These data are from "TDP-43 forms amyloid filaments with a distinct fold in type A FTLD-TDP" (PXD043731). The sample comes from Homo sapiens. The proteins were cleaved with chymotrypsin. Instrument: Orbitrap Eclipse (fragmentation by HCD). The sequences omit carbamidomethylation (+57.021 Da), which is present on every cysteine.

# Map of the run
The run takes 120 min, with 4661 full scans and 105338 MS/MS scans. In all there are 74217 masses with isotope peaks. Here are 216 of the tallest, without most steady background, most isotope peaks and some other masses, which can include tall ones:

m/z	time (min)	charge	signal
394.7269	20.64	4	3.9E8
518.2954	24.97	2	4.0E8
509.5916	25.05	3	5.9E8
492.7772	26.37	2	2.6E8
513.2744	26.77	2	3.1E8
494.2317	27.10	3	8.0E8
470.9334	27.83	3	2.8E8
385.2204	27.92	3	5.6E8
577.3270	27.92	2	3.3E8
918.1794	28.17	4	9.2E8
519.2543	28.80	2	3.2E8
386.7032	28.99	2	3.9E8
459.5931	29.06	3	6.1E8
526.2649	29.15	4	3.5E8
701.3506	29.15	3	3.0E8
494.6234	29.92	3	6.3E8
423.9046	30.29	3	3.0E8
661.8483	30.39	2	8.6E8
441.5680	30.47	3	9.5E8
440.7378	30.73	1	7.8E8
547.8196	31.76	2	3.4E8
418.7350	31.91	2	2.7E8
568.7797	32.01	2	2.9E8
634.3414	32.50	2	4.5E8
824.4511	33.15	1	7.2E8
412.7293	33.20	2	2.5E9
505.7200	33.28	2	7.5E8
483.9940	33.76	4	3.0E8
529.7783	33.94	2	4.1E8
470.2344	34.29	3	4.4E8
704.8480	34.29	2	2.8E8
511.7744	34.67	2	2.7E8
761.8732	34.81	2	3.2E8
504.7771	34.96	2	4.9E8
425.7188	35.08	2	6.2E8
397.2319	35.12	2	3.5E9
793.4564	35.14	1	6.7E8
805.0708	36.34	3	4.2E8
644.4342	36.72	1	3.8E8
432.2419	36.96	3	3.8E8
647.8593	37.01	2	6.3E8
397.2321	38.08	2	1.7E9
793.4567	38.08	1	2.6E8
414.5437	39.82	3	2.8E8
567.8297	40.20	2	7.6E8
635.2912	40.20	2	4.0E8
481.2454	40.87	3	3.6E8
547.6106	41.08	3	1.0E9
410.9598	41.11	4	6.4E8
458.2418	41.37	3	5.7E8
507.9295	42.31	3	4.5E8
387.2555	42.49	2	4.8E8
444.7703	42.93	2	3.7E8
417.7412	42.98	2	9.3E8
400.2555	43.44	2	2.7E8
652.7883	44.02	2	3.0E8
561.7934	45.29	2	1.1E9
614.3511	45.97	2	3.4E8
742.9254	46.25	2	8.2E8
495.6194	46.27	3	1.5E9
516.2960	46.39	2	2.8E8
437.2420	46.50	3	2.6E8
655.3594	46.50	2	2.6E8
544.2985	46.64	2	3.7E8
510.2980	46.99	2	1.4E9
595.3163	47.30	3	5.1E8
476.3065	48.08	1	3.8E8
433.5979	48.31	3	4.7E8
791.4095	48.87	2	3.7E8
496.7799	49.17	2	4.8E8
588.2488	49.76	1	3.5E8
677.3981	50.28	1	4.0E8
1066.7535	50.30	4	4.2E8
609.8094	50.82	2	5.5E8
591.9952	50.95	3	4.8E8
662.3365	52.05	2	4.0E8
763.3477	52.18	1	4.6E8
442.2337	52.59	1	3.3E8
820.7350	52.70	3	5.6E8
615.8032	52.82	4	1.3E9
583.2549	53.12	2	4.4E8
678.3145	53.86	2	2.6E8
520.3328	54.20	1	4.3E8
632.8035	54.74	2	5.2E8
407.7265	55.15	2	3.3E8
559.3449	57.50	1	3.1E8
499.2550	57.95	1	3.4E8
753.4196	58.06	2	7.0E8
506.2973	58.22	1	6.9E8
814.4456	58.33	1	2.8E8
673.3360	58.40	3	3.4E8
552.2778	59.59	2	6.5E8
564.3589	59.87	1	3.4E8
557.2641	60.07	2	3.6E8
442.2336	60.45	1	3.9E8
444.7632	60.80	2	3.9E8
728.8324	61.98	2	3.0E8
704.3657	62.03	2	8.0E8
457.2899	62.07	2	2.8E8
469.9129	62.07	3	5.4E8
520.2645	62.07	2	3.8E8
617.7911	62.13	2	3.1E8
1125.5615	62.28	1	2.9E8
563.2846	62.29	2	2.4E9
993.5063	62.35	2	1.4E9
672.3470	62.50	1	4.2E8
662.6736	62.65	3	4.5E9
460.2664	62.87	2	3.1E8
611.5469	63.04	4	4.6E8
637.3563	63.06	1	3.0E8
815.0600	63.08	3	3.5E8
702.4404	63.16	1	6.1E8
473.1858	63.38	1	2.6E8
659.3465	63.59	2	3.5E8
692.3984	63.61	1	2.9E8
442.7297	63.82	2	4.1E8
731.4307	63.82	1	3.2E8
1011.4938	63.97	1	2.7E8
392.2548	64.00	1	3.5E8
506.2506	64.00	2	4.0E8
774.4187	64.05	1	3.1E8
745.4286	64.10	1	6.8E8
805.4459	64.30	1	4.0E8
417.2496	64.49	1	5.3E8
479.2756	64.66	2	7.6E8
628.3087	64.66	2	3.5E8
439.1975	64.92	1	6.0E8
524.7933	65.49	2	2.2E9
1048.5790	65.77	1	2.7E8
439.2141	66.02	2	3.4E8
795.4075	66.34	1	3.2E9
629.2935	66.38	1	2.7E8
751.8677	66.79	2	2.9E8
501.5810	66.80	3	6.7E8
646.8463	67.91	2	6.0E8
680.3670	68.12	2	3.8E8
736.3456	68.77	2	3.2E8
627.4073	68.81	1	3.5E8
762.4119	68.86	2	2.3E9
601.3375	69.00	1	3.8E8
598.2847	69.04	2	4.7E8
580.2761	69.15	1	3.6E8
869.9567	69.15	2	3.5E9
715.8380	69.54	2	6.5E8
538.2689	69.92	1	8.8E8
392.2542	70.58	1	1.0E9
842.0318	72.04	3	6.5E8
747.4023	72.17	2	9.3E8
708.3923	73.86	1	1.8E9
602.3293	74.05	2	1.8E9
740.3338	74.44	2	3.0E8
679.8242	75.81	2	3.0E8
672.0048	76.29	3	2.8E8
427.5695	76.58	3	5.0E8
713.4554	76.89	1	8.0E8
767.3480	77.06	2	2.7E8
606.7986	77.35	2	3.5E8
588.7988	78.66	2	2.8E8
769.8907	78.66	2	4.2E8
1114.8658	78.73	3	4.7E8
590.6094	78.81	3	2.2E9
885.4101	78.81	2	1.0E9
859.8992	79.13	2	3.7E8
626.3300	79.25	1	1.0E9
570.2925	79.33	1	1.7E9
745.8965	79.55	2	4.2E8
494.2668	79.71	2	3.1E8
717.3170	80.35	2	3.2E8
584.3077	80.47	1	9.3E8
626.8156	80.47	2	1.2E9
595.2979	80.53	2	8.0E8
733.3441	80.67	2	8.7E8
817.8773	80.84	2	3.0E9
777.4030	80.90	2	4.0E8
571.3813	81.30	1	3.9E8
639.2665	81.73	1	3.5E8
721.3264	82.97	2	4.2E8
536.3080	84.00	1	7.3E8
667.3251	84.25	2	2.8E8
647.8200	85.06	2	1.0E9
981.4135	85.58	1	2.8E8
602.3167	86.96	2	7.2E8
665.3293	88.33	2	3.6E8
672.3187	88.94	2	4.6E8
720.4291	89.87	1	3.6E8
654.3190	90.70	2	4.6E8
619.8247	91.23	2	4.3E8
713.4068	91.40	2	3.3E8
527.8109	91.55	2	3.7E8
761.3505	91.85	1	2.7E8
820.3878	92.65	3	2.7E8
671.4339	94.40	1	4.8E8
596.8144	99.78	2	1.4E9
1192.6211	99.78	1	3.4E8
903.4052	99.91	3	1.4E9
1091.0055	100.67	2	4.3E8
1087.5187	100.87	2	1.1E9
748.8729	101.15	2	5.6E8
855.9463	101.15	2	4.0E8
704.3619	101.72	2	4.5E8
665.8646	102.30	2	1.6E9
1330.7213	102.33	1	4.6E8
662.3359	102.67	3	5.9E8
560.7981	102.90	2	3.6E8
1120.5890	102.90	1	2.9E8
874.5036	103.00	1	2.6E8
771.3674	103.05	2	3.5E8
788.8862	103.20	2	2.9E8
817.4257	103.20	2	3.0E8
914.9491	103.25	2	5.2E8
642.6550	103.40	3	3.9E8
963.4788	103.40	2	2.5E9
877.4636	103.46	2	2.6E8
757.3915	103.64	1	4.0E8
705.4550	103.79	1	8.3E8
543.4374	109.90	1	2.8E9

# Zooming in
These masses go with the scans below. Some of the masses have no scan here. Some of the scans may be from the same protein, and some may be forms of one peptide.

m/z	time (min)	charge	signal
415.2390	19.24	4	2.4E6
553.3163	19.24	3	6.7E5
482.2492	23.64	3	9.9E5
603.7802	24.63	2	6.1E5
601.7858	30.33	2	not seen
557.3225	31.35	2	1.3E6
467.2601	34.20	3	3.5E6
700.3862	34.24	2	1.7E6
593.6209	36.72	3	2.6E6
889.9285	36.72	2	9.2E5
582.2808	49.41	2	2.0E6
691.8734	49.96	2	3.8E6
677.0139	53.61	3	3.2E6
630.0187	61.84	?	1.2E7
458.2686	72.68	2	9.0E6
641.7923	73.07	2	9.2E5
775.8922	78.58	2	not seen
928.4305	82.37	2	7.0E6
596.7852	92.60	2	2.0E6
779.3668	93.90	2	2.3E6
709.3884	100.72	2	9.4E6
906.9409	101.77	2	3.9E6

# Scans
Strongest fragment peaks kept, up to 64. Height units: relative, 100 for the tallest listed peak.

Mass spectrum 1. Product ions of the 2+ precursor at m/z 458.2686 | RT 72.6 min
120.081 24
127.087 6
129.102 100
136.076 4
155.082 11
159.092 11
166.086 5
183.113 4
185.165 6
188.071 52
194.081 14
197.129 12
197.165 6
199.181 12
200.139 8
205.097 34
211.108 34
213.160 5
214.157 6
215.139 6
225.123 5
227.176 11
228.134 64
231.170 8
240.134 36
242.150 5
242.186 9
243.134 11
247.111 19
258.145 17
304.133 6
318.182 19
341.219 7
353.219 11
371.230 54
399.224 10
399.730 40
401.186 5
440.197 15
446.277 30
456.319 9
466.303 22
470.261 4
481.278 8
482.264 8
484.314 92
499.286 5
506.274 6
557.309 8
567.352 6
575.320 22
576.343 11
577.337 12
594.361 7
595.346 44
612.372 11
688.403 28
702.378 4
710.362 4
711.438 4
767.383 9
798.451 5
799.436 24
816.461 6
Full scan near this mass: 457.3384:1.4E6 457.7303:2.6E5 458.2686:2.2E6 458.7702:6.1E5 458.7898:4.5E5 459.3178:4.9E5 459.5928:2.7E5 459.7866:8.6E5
Interpretation: VQLEKIW [0.99]
Source protein: Carnitine O-acetyltransferase (CRAT, P43155)
Peaks accounted for: immonium W = 159.09; a2 = 200.14; y1 = 205.10; b2-NH3 = 211.11; b2 = 228.13; y2 = 318.18; b3 = 341.22; LEK-H2O internal = 353.22; LEK internal = 371.23; y6-H2O++ = 399.73; y3 = 446.28; b4 = 470.26; LEKI internal = 484.31; QLEK internal = 499.29; y4-H2O = 557.31; y4 = 575.32; y5 = 688.40; b6 = 711.44; y6-H2O = 798.45; y6-NH3 = 799.44; y6 = 816.46

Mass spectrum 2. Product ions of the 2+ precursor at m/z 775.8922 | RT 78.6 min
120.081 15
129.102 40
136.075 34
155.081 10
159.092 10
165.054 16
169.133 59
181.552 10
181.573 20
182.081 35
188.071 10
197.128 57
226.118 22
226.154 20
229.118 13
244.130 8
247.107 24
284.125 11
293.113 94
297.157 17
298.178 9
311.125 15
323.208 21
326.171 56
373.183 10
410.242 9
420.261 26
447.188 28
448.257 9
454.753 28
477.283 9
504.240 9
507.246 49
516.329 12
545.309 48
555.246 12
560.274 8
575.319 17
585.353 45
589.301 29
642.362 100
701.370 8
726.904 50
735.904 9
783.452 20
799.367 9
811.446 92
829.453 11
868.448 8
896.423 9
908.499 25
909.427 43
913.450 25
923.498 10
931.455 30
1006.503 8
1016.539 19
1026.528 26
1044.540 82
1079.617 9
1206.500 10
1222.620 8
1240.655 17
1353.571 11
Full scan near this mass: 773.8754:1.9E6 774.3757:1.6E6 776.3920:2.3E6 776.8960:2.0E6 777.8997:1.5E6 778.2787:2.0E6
Interpretation: KVMIDNETLPVEY [0.90]
Source protein: Carnitine O-acetyltransferase (CRAT, P43155)
Peaks accounted for: immonium Y = 136.08; y1 = 182.08; y2-H2O = 293.11; y2 = 311.13; PVE internal = 326.17; y4 = 507.25; b6 = 701.37; b8-H2O = 913.45; b8 = 931.46; a9 = 1016.54; b9-H2O = 1026.53; b9 = 1044.54; b11 = 1240.66

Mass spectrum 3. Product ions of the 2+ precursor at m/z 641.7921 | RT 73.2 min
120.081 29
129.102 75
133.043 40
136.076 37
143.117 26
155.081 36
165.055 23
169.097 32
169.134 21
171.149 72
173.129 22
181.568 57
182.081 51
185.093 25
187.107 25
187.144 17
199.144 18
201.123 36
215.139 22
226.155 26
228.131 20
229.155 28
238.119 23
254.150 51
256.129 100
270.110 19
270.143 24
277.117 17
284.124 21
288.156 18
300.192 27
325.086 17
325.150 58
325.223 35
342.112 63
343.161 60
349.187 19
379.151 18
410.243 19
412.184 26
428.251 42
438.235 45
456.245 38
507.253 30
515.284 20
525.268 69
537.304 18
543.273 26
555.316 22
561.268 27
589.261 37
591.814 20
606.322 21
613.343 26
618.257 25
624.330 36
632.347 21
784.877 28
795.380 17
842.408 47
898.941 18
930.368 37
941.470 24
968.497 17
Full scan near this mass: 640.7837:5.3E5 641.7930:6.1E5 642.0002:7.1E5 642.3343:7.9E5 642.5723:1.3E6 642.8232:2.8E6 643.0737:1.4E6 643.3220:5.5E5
Interpretation: GPVVPDGYGVCY [0.99]
Source protein: Carnitine O-acetyltransferase (CRAT, P43155)
Peaks accounted for: immonium C(cam) = 133.04; immonium Y = 136.08; b2 = 155.08; y1 = 182.08; a3 = 226.16; b3 = 254.15; y2 = 342.11; b9 = 842.41; y8 = 930.37; b10 = 941.47

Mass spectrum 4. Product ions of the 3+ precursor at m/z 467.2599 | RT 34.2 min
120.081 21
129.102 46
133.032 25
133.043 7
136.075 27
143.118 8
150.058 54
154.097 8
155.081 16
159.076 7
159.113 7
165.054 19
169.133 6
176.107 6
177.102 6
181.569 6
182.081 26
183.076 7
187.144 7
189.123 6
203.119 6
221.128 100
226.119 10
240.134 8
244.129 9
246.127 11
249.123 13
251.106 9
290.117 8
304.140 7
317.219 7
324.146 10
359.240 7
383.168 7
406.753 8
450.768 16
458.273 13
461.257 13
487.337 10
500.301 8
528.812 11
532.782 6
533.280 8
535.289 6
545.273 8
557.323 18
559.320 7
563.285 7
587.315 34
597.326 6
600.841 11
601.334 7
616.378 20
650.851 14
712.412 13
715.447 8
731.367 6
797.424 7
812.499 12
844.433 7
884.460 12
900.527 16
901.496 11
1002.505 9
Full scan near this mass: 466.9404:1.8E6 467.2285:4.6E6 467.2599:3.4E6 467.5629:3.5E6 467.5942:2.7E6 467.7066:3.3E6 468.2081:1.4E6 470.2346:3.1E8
Interpretation: QASGGVGERLQKGL [0.99]
Source protein: Carnitine O-acetyltransferase (CRAT, P43155)
Peaks accounted for: y3++ = 159.11; b2-NH3 = 183.08; y2 = 189.12; y3 = 317.22; b5-H2O = 383.17; y8++ = 450.77; parent-H2O+++ = 461.26; y9++ = 500.30; y10++ = 528.81; b11-H2O++ = 533.28; y11++ = 557.32; b12-H2O++ = 597.33; y12++ = 600.84; y8 = 900.53

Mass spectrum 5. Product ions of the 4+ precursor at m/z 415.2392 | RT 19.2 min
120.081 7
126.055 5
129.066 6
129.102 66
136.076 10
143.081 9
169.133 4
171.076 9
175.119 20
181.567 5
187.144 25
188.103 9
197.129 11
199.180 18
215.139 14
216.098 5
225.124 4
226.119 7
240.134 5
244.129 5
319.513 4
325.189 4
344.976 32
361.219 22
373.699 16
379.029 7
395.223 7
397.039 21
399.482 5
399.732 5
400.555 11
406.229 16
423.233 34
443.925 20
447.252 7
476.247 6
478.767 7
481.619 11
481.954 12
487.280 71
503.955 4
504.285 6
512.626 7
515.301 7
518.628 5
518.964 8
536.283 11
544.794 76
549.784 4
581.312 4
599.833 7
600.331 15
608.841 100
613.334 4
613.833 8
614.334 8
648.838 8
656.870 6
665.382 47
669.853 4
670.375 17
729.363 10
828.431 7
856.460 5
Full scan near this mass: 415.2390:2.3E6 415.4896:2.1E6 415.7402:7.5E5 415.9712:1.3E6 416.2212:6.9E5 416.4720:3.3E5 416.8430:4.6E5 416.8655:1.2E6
Interpretation: NTLIKDKVNRDSVR [0.99]
Source protein: Carnitine O-acetyltransferase (CRAT, P43155)
Peaks accounted for: y1 = 175.12; TL-CO internal = 187.14; a2 = 188.10; TL-H2O internal = 197.13; TL internal = 215.14; b2 = 216.10; KD internal = 244.13; y8+++ = 325.19; y3 = 361.22; y6++ = 373.70; y10+++ = 406.23; y7++ = 423.23; y11+++ = 443.93; y4 = 476.25; y8-NH3++ = 478.77; y12+++ = 481.62; y12+++ 13C = 481.95; y8++ = 487.28; y13+++ = 515.30; y9-NH3++ = 536.28; y9++ = 544.79; y10-H2O++ = 599.83; y10-NH3++ = 600.33; y10++ = 608.84; y5-H2O = 614.33; y11-NH3++ = 656.87; y11++ = 665.38; y6-NH3 = 729.36; y7-NH3 = 828.43

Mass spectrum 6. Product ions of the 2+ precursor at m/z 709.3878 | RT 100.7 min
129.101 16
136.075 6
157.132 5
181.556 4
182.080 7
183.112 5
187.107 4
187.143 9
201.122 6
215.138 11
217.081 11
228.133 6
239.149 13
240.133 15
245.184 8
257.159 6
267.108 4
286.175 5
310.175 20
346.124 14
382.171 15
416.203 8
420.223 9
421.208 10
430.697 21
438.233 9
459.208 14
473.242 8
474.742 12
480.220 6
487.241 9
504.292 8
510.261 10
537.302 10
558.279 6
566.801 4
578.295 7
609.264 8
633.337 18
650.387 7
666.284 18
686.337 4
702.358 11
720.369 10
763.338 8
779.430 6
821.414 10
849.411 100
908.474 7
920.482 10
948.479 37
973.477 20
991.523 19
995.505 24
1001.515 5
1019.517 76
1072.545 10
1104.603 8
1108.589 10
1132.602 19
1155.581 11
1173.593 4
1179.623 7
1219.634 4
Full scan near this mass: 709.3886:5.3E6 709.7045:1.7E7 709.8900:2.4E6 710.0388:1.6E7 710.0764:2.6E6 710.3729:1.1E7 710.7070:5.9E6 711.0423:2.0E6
Interpretation: EHAAAEGPPIVTLL [0.98]
Source protein: Carnitine O-acetyltransferase (CRAT, P43155)
Peaks accounted for: y2 = 245.18; b2 = 267.11; b8++ = 382.17; b9++ = 430.70; b5 = 480.22; b10++ = 487.24; b12-H2O++ = 578.30; b6 = 609.26; b7 = 666.28; b8 = 763.34; b10 = 973.48; b11 = 1072.55; b12-H2O = 1155.58; b12 = 1173.59
Apparently also in the isolation window: RAYLESEVAISEELVQKY (3+, m/z 709.70): y1 = 182.08; y2 = 310.18; y3 = 438.23; b4 = 504.29; y4 = 537.30; b5 = 633.34; y5 = 650.39; b6 = 720.37; y6 = 779.43; b7 = 849.41; y7 = 908.47; b8 = 948.48; y8 = 995.51; b9 = 1019.52; y9 = 1108.59; b10 = 1132.60; y10 = 1179.62; b11 = 1219.63

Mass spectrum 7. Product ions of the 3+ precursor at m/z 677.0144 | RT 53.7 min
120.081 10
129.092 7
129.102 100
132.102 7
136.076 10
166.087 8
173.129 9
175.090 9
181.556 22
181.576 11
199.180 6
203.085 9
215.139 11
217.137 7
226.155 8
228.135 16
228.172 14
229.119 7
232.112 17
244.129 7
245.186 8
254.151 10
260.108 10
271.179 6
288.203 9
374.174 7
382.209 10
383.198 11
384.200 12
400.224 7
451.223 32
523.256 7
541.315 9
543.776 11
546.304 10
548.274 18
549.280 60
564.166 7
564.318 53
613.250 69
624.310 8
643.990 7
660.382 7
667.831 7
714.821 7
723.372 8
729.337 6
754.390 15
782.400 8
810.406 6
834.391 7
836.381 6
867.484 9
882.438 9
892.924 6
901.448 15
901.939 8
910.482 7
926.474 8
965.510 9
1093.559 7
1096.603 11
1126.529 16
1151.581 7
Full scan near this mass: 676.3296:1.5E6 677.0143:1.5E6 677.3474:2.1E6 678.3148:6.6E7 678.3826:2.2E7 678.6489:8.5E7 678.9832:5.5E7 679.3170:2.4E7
Interpretation: VKAMDDSSVTEHQKVELL [0.85]
Source protein: Carnitine O-acetyltransferase (CRAT, P43155)
Peaks accounted for: y1 = 132.10; b2 = 228.17; y2 = 245.19; b7++ = 374.17; y17+++ = 643.99; b13++ = 714.82; b7-H2O = 729.34; b16++ = 892.92; y16++ = 901.45; y9 = 1096.60

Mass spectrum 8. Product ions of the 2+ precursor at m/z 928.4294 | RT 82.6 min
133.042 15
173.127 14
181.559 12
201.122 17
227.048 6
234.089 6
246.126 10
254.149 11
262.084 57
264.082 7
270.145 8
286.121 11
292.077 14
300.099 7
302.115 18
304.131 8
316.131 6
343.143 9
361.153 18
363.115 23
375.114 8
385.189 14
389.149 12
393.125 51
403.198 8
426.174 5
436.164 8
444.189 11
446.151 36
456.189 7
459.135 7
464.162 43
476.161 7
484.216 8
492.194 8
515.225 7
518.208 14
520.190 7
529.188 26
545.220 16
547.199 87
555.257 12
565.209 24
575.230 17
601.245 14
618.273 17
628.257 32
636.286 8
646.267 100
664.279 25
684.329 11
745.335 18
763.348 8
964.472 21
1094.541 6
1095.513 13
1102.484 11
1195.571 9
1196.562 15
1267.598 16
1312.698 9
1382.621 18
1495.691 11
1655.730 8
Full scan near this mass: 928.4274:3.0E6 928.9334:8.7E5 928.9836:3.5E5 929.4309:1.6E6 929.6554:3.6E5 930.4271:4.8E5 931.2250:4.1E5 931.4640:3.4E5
Interpretation: TVCLDATMPRVSEDVY [0.90]
Source protein: Carnitine O-acetyltransferase (CRAT, P43155)
Peaks accounted for: immonium C(cam) = 133.04; a2 = 173.13; b2 = 201.12; b3-H2O = 343.14; b3 = 361.15; y8 = 964.47; y9 = 1095.51; y10 = 1196.56; y11 = 1267.60; y12 = 1382.62; y13 = 1495.69; y14 = 1655.73

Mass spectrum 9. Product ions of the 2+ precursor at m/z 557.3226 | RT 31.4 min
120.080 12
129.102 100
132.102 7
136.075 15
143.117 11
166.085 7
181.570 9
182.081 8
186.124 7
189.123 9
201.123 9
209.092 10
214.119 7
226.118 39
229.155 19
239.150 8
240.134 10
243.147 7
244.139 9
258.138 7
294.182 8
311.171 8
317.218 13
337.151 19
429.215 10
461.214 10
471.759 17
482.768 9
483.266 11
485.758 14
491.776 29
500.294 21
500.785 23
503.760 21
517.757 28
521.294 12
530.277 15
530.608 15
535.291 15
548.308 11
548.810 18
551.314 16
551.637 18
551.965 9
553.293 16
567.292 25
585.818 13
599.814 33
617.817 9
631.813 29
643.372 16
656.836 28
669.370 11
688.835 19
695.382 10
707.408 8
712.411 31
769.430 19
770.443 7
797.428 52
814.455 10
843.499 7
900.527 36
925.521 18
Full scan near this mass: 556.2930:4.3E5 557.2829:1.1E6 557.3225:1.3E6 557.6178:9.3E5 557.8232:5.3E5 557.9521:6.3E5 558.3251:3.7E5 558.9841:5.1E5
Compared with scan 4, the neutral mass is about 286.13 Da lighter. The peaks in common include that scan's y2, y3 and y8.
Interpretation: GGVGERLQKGL [0.99]
Source protein: Carnitine O-acetyltransferase (CRAT, P43155)
Peaks accounted for: y1 = 132.10; a3 = 186.12; y2 = 189.12; b3 = 214.12; y3 = 317.22; b10-H2O++ = 482.77; b10-NH3++ = 483.27; b10++ = 491.78; parent-NH3++ = 548.81; b7 = 669.37; a8 = 769.43; b8 = 797.43; y7 = 843.50; y8 = 900.53; b9 = 925.52

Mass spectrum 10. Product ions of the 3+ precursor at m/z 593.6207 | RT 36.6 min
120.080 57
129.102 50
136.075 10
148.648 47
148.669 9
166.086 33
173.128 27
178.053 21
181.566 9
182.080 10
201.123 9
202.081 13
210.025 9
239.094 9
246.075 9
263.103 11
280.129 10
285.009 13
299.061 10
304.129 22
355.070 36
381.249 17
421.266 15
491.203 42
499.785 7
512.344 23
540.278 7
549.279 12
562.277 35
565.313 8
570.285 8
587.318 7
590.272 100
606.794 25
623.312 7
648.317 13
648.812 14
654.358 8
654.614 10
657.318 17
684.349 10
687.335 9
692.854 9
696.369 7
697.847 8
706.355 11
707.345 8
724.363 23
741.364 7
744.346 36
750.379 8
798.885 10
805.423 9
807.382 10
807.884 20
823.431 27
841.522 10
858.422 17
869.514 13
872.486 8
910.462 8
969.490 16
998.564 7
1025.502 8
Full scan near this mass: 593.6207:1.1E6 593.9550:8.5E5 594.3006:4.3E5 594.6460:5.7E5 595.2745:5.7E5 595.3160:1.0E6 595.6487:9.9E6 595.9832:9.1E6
Interpretation: SSCRVPGPKQDTVSNF [0.99]
Source protein: Carnitine O-acetyltransferase (CRAT, P43155)
Peaks accounted for: immonium F = 120.08; y1 = 166.09; TV-CO internal = 173.13; TV internal = 201.12; SN internal = 202.08; y2-NH3 = 263.10; y2 = 280.13; b4 = 491.20; b10-H2O++ = 540.28; b10++ = 549.28; a5 = 562.28; PKQDT internal = 570.29; b5 = 590.27; b11++ = 606.79; PGPKQD internal = 623.31; b12-H2O++ = 648.32; b12-H2O++ 13C = 648.81; b12++ = 657.32; b13-H2O++ = 697.85; b14-H2O++ = 741.36; b7 = 744.35; b15++ = 807.38; b9 = 969.49

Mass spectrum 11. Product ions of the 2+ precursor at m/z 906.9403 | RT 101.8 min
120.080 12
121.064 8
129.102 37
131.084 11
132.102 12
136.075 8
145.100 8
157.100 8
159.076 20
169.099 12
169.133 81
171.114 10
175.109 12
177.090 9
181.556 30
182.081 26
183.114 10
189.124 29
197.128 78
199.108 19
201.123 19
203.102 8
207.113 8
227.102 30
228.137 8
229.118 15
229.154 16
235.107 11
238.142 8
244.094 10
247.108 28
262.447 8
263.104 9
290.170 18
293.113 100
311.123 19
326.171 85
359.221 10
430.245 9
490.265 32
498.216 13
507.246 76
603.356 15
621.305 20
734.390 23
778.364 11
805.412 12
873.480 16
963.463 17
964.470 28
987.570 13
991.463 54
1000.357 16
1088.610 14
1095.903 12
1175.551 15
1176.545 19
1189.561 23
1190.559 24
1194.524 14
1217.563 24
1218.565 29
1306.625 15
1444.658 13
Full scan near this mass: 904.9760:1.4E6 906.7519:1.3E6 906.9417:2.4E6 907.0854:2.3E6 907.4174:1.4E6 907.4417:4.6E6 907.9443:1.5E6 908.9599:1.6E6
Compared with scan 2, the neutral mass is about 262.10 Da heavier. The peaks in common include that scan's y1, y2 and y4. Shifted by that mass: scan 2's b6 to 963.46 (b8 here), b9 to 1306.63 (b11 here).
Interpretation: DFKVMIDNETLPVEY [0.99]
Source protein: Carnitine O-acetyltransferase (CRAT, P43155)
Peaks accounted for: immonium F = 120.08; immonium Y = 136.08; y1 = 182.08; a2 = 235.11; b2 = 263.10; y2-H2O = 293.11; y2 = 311.12; PVE internal = 326.17; b4 = 490.27; y4 = 507.25; b5 = 621.31; b6 = 734.39; b8 = 963.46; y8 = 964.47; b10-H2O = 1175.55; b10-H2O 13C = 1176.55; b11 = 1306.63

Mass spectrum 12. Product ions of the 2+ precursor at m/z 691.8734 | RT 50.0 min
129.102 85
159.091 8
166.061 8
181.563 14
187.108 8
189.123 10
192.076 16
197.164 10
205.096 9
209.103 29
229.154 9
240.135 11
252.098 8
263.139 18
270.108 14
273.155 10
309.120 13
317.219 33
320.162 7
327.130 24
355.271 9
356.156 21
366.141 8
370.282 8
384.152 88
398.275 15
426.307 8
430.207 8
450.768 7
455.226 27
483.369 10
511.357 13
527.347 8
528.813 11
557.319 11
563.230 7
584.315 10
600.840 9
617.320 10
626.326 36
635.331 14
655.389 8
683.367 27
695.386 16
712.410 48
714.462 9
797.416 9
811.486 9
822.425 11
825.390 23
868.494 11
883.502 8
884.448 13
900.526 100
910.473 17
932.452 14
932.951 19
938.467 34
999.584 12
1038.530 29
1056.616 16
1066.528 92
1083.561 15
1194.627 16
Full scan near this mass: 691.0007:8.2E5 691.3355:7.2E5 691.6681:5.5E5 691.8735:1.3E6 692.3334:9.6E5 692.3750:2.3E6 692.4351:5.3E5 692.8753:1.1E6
Relative to scan 4, the neutral mass is about 17.03 Da lighter. Recurring here: scan 4's y2, y3, y8, y8++, y10++, y11++ and y12++.
Interpretation: [Gln->pyro-Glu]-QASGGVGERLQKGL [0.99]
Source protein: Carnitine O-acetyltransferase (CRAT, P43155)
Peaks accounted for: y2 = 189.12; b3-H2O = 252.10; b3 = 270.11; b4-H2O = 309.12; y3 = 317.22; b4 = 327.13; a5 = 356.16; b5-H2O = 366.14; b5 = 384.15; y8++ = 450.77; y10++ = 528.81; y11++ = 557.32; y12++ = 600.84; b13-H2O++ = 617.32; b13++ = 626.33; parent-NH3++ = 683.37; y6 = 714.46; b9 = 825.39; y8-NH3 = 883.50; y8 = 900.53; a10 = 910.47; b10 = 938.47; a11 = 1038.53; y10 = 1056.62; b11 = 1066.53; b12 = 1194.63

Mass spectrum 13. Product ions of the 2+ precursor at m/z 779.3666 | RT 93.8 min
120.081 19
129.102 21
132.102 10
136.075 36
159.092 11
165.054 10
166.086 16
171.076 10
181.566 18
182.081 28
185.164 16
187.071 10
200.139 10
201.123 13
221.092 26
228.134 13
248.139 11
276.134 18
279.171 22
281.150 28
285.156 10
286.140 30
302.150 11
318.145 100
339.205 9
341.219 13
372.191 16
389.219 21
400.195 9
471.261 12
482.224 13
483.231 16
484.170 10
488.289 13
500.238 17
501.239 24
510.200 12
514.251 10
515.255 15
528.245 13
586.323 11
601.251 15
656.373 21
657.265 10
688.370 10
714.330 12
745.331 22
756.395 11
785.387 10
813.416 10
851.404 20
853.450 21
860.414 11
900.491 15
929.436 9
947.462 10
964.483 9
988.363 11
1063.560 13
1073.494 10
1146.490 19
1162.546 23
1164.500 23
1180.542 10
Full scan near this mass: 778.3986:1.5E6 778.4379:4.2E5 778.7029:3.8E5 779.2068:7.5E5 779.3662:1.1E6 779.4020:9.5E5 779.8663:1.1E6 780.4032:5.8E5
Interpretation: QFIVAEDGSCGLVY [0.99]
Source protein: Carnitine O-acetyltransferase (CRAT, P43155)
Peaks accounted for: immonium F = 120.08; immonium Y = 136.08; y1 = 182.08; a2 = 248.14; b2 = 276.13; y2 = 281.15; b3-NH3 = 372.19; b3 = 389.22; b4-NH3 = 471.26; b4 = 488.29; b6 = 688.37; b7-H2O = 785.39; b8 = 860.41; b9-H2O = 929.44; b9 = 947.46; b11-H2O = 1146.49; b11 = 1164.50

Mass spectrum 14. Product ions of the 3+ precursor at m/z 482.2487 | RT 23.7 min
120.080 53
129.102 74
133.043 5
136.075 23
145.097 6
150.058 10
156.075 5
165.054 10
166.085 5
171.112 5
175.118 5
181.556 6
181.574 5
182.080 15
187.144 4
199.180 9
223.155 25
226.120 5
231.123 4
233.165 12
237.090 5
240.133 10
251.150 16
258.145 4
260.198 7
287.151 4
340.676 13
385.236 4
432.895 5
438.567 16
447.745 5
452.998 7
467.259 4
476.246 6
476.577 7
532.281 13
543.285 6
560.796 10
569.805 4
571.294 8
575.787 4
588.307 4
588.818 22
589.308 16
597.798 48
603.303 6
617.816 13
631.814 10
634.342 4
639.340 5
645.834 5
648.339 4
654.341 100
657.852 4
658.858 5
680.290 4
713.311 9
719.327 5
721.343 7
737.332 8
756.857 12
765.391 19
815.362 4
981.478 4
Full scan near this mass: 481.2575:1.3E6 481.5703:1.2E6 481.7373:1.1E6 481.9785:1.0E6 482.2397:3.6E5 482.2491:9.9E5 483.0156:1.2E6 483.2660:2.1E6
Interpretation: HLGRTDTIRSASM [0.99]
Source protein: Carnitine O-acetyltransferase (CRAT, P43155)
Peaks accounted for: y1 = 150.06; a2 = 223.16; y2 = 237.09; b2 = 251.15; b6++ = 340.68; b8++ = 447.75; parent-H2O+++ = 476.25; parent-NH3+++ = 476.58; b10-NH3++ = 560.80; y11++ = 597.80; b12-H2O++ = 639.34; b12++ = 648.34; y12++ = 654.34; y7 = 765.39

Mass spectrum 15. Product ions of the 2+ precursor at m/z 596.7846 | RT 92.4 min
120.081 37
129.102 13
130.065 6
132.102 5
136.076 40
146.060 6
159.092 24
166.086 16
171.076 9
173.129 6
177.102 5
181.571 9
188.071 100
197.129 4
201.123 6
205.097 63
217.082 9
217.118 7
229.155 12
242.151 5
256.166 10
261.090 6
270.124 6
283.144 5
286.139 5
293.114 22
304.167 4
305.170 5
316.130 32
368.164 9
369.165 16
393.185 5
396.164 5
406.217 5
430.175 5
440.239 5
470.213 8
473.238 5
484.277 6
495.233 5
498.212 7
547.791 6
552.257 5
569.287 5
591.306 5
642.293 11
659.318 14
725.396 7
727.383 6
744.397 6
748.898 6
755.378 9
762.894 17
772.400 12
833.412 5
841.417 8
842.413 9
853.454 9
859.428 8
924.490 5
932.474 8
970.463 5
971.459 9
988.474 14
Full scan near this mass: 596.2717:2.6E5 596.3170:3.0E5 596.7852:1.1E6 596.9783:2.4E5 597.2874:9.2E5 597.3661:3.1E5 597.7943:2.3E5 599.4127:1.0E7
Interpretation: KTENWLSEW [0.99]
Source protein: Carnitine O-acetyltransferase (CRAT, P43155)
Peaks accounted for: immonium W = 159.09; y1 = 205.10; y2-H2O = 316.13; ENW internal = 430.18; b4 = 473.24; b5-NH3 = 642.29; b5 = 659.32; b6-NH3 = 755.38; b6 = 772.40; b7-H2O = 841.42; b7-NH3 = 842.41; b7 = 859.43; b8-H2O = 970.46; b8-NH3 = 971.46; b8 = 988.47

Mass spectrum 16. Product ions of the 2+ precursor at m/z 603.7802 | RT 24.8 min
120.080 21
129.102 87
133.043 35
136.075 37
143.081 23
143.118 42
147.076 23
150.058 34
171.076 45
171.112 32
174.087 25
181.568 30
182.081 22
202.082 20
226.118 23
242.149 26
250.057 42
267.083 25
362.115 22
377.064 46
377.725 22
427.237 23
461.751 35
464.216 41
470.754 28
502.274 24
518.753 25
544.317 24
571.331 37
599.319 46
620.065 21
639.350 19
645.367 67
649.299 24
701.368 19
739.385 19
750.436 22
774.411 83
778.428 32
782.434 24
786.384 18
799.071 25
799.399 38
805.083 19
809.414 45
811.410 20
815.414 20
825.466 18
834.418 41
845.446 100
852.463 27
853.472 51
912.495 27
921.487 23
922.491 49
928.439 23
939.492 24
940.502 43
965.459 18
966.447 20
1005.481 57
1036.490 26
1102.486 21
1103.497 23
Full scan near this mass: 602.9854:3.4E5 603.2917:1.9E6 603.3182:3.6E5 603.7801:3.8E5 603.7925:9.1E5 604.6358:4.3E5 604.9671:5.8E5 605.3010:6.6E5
Interpretation: NSCAETNAARL [0.99]
Source protein: Carnitine O-acetyltransferase (CRAT, P43155)
Peaks accounted for: immonium C(cam) = 133.04; a2 = 174.09; b2 = 202.08; b3 = 362.12; y5 = 544.32; y6 = 645.37; y7 = 774.41; y8 = 845.45; y9 = 1005.48

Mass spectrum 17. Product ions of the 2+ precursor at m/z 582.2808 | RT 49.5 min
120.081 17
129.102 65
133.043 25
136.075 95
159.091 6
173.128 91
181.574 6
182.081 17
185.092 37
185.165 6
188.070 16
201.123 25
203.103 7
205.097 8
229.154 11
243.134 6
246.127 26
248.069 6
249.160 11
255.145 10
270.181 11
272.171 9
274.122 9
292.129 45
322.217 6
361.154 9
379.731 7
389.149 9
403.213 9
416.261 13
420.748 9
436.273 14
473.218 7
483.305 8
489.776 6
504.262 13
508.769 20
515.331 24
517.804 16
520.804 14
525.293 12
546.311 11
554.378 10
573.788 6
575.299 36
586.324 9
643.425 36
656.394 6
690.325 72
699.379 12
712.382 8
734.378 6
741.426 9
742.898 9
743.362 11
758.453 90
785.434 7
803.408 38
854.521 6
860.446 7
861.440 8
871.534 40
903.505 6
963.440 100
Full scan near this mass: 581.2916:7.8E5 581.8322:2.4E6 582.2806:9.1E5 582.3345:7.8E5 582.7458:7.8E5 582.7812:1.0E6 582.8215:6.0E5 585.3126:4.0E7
Compared with scan 8, the neutral mass is about 692.30 Da lighter. Recurring here: scan 8's b2 and b3. Moved by the same mass: that scan's y8 to 272.17 (y2 here), y9 to 403.21 (y3 here), y10 to 504.26 (y4 here), y11 to 575.30 (y5 here), y12 to 690.33 (y6 here).
Interpretation: TVCLDATMPR [0.99]
Source protein: Carnitine O-acetyltransferase (CRAT, P43155)
Peaks accounted for: immonium C(cam) = 133.04; a2 = 173.13; b2 = 201.12; y2-NH3 = 255.15; y2 = 272.17; b3 = 361.15; CLD internal = 389.15; y3 = 403.21; y8-H2O++ = 473.22; y4 = 504.26; y5 = 575.30; y6 = 690.33; y7 = 803.41; y8 = 963.44

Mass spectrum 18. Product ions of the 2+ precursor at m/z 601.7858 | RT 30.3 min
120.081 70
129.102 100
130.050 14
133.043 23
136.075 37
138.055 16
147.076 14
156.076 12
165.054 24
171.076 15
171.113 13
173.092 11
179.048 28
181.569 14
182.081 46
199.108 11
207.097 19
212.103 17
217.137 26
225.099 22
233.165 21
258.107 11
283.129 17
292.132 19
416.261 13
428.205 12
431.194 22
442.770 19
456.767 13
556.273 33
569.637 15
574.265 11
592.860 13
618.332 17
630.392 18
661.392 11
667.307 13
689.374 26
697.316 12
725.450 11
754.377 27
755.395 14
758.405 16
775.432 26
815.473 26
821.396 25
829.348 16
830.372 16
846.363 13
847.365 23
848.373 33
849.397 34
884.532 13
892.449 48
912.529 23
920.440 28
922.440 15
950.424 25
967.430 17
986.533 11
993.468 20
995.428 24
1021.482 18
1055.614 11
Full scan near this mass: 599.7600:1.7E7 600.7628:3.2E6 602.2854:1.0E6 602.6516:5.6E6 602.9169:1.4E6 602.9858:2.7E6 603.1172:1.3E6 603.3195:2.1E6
Interpretation: RIYGQACATY [0.99]
Source protein: Carnitine O-acetyltransferase (CRAT, P43155)
Peaks accounted for: immonium C(cam) = 133.04; immonium Y = 136.08; y1 = 182.08; y2 = 283.13; b5 = 618.33; b6 = 689.37; b7 = 849.40; a8 = 892.45; b8 = 920.44; b9 = 1021.48

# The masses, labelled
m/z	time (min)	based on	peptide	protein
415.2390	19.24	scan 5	NTLIKDKVNRDSVR	CRAT
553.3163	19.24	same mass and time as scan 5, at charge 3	NTLIKDKVNRDSVR	CRAT
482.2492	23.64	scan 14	HLGRTDTIRSASM	CRAT
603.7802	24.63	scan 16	NSCAETNAARL	CRAT
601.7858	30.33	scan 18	RIYGQACATY	CRAT
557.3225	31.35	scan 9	GGVGERLQKGL	CRAT
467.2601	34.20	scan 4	QASGGVGERLQKGL	CRAT
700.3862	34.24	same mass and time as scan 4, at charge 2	QASGGVGERLQKGL	CRAT
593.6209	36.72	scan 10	SSCRVPGPKQDTVSNF	CRAT
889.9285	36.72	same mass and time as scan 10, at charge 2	SSCRVPGPKQDTVSNF	CRAT
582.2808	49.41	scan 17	TVCLDATMPR	CRAT
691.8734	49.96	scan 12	[Gln->pyro-Glu]-QASGGVGERLQKGL	CRAT
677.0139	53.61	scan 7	VKAMDDSSVTEHQKVELL	CRAT
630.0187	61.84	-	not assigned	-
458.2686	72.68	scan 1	VQLEKIW	CRAT
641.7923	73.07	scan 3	GPVVPDGYGVCY	CRAT
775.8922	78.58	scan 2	KVMIDNETLPVEY	CRAT
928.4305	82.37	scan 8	TVCLDATMPRVSEDVY	CRAT
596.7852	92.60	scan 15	KTENWLSEW	CRAT
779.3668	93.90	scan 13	QFIVAEDGSCGLVY	CRAT
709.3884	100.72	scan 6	EHAAAEGPPIVTLL	CRAT
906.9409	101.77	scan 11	DFKVMIDNETLPVEY	CRAT

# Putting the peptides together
- Scans 1, 2, 3, 4, 5, 6, 7, 8, 9, 10, 11, 12, 13, 14, 15, 16, 17 and 18: 17 peptides of Carnitine O-acetyltransferase (CRAT, P43155). These scans cover residues 74-87, 93-101, 148-162, 178-193, 231-237, 264-277, 285-300, 328-355, 443-452, 461-473, 479-496, 567-578 and 593-603 of its 626 residues.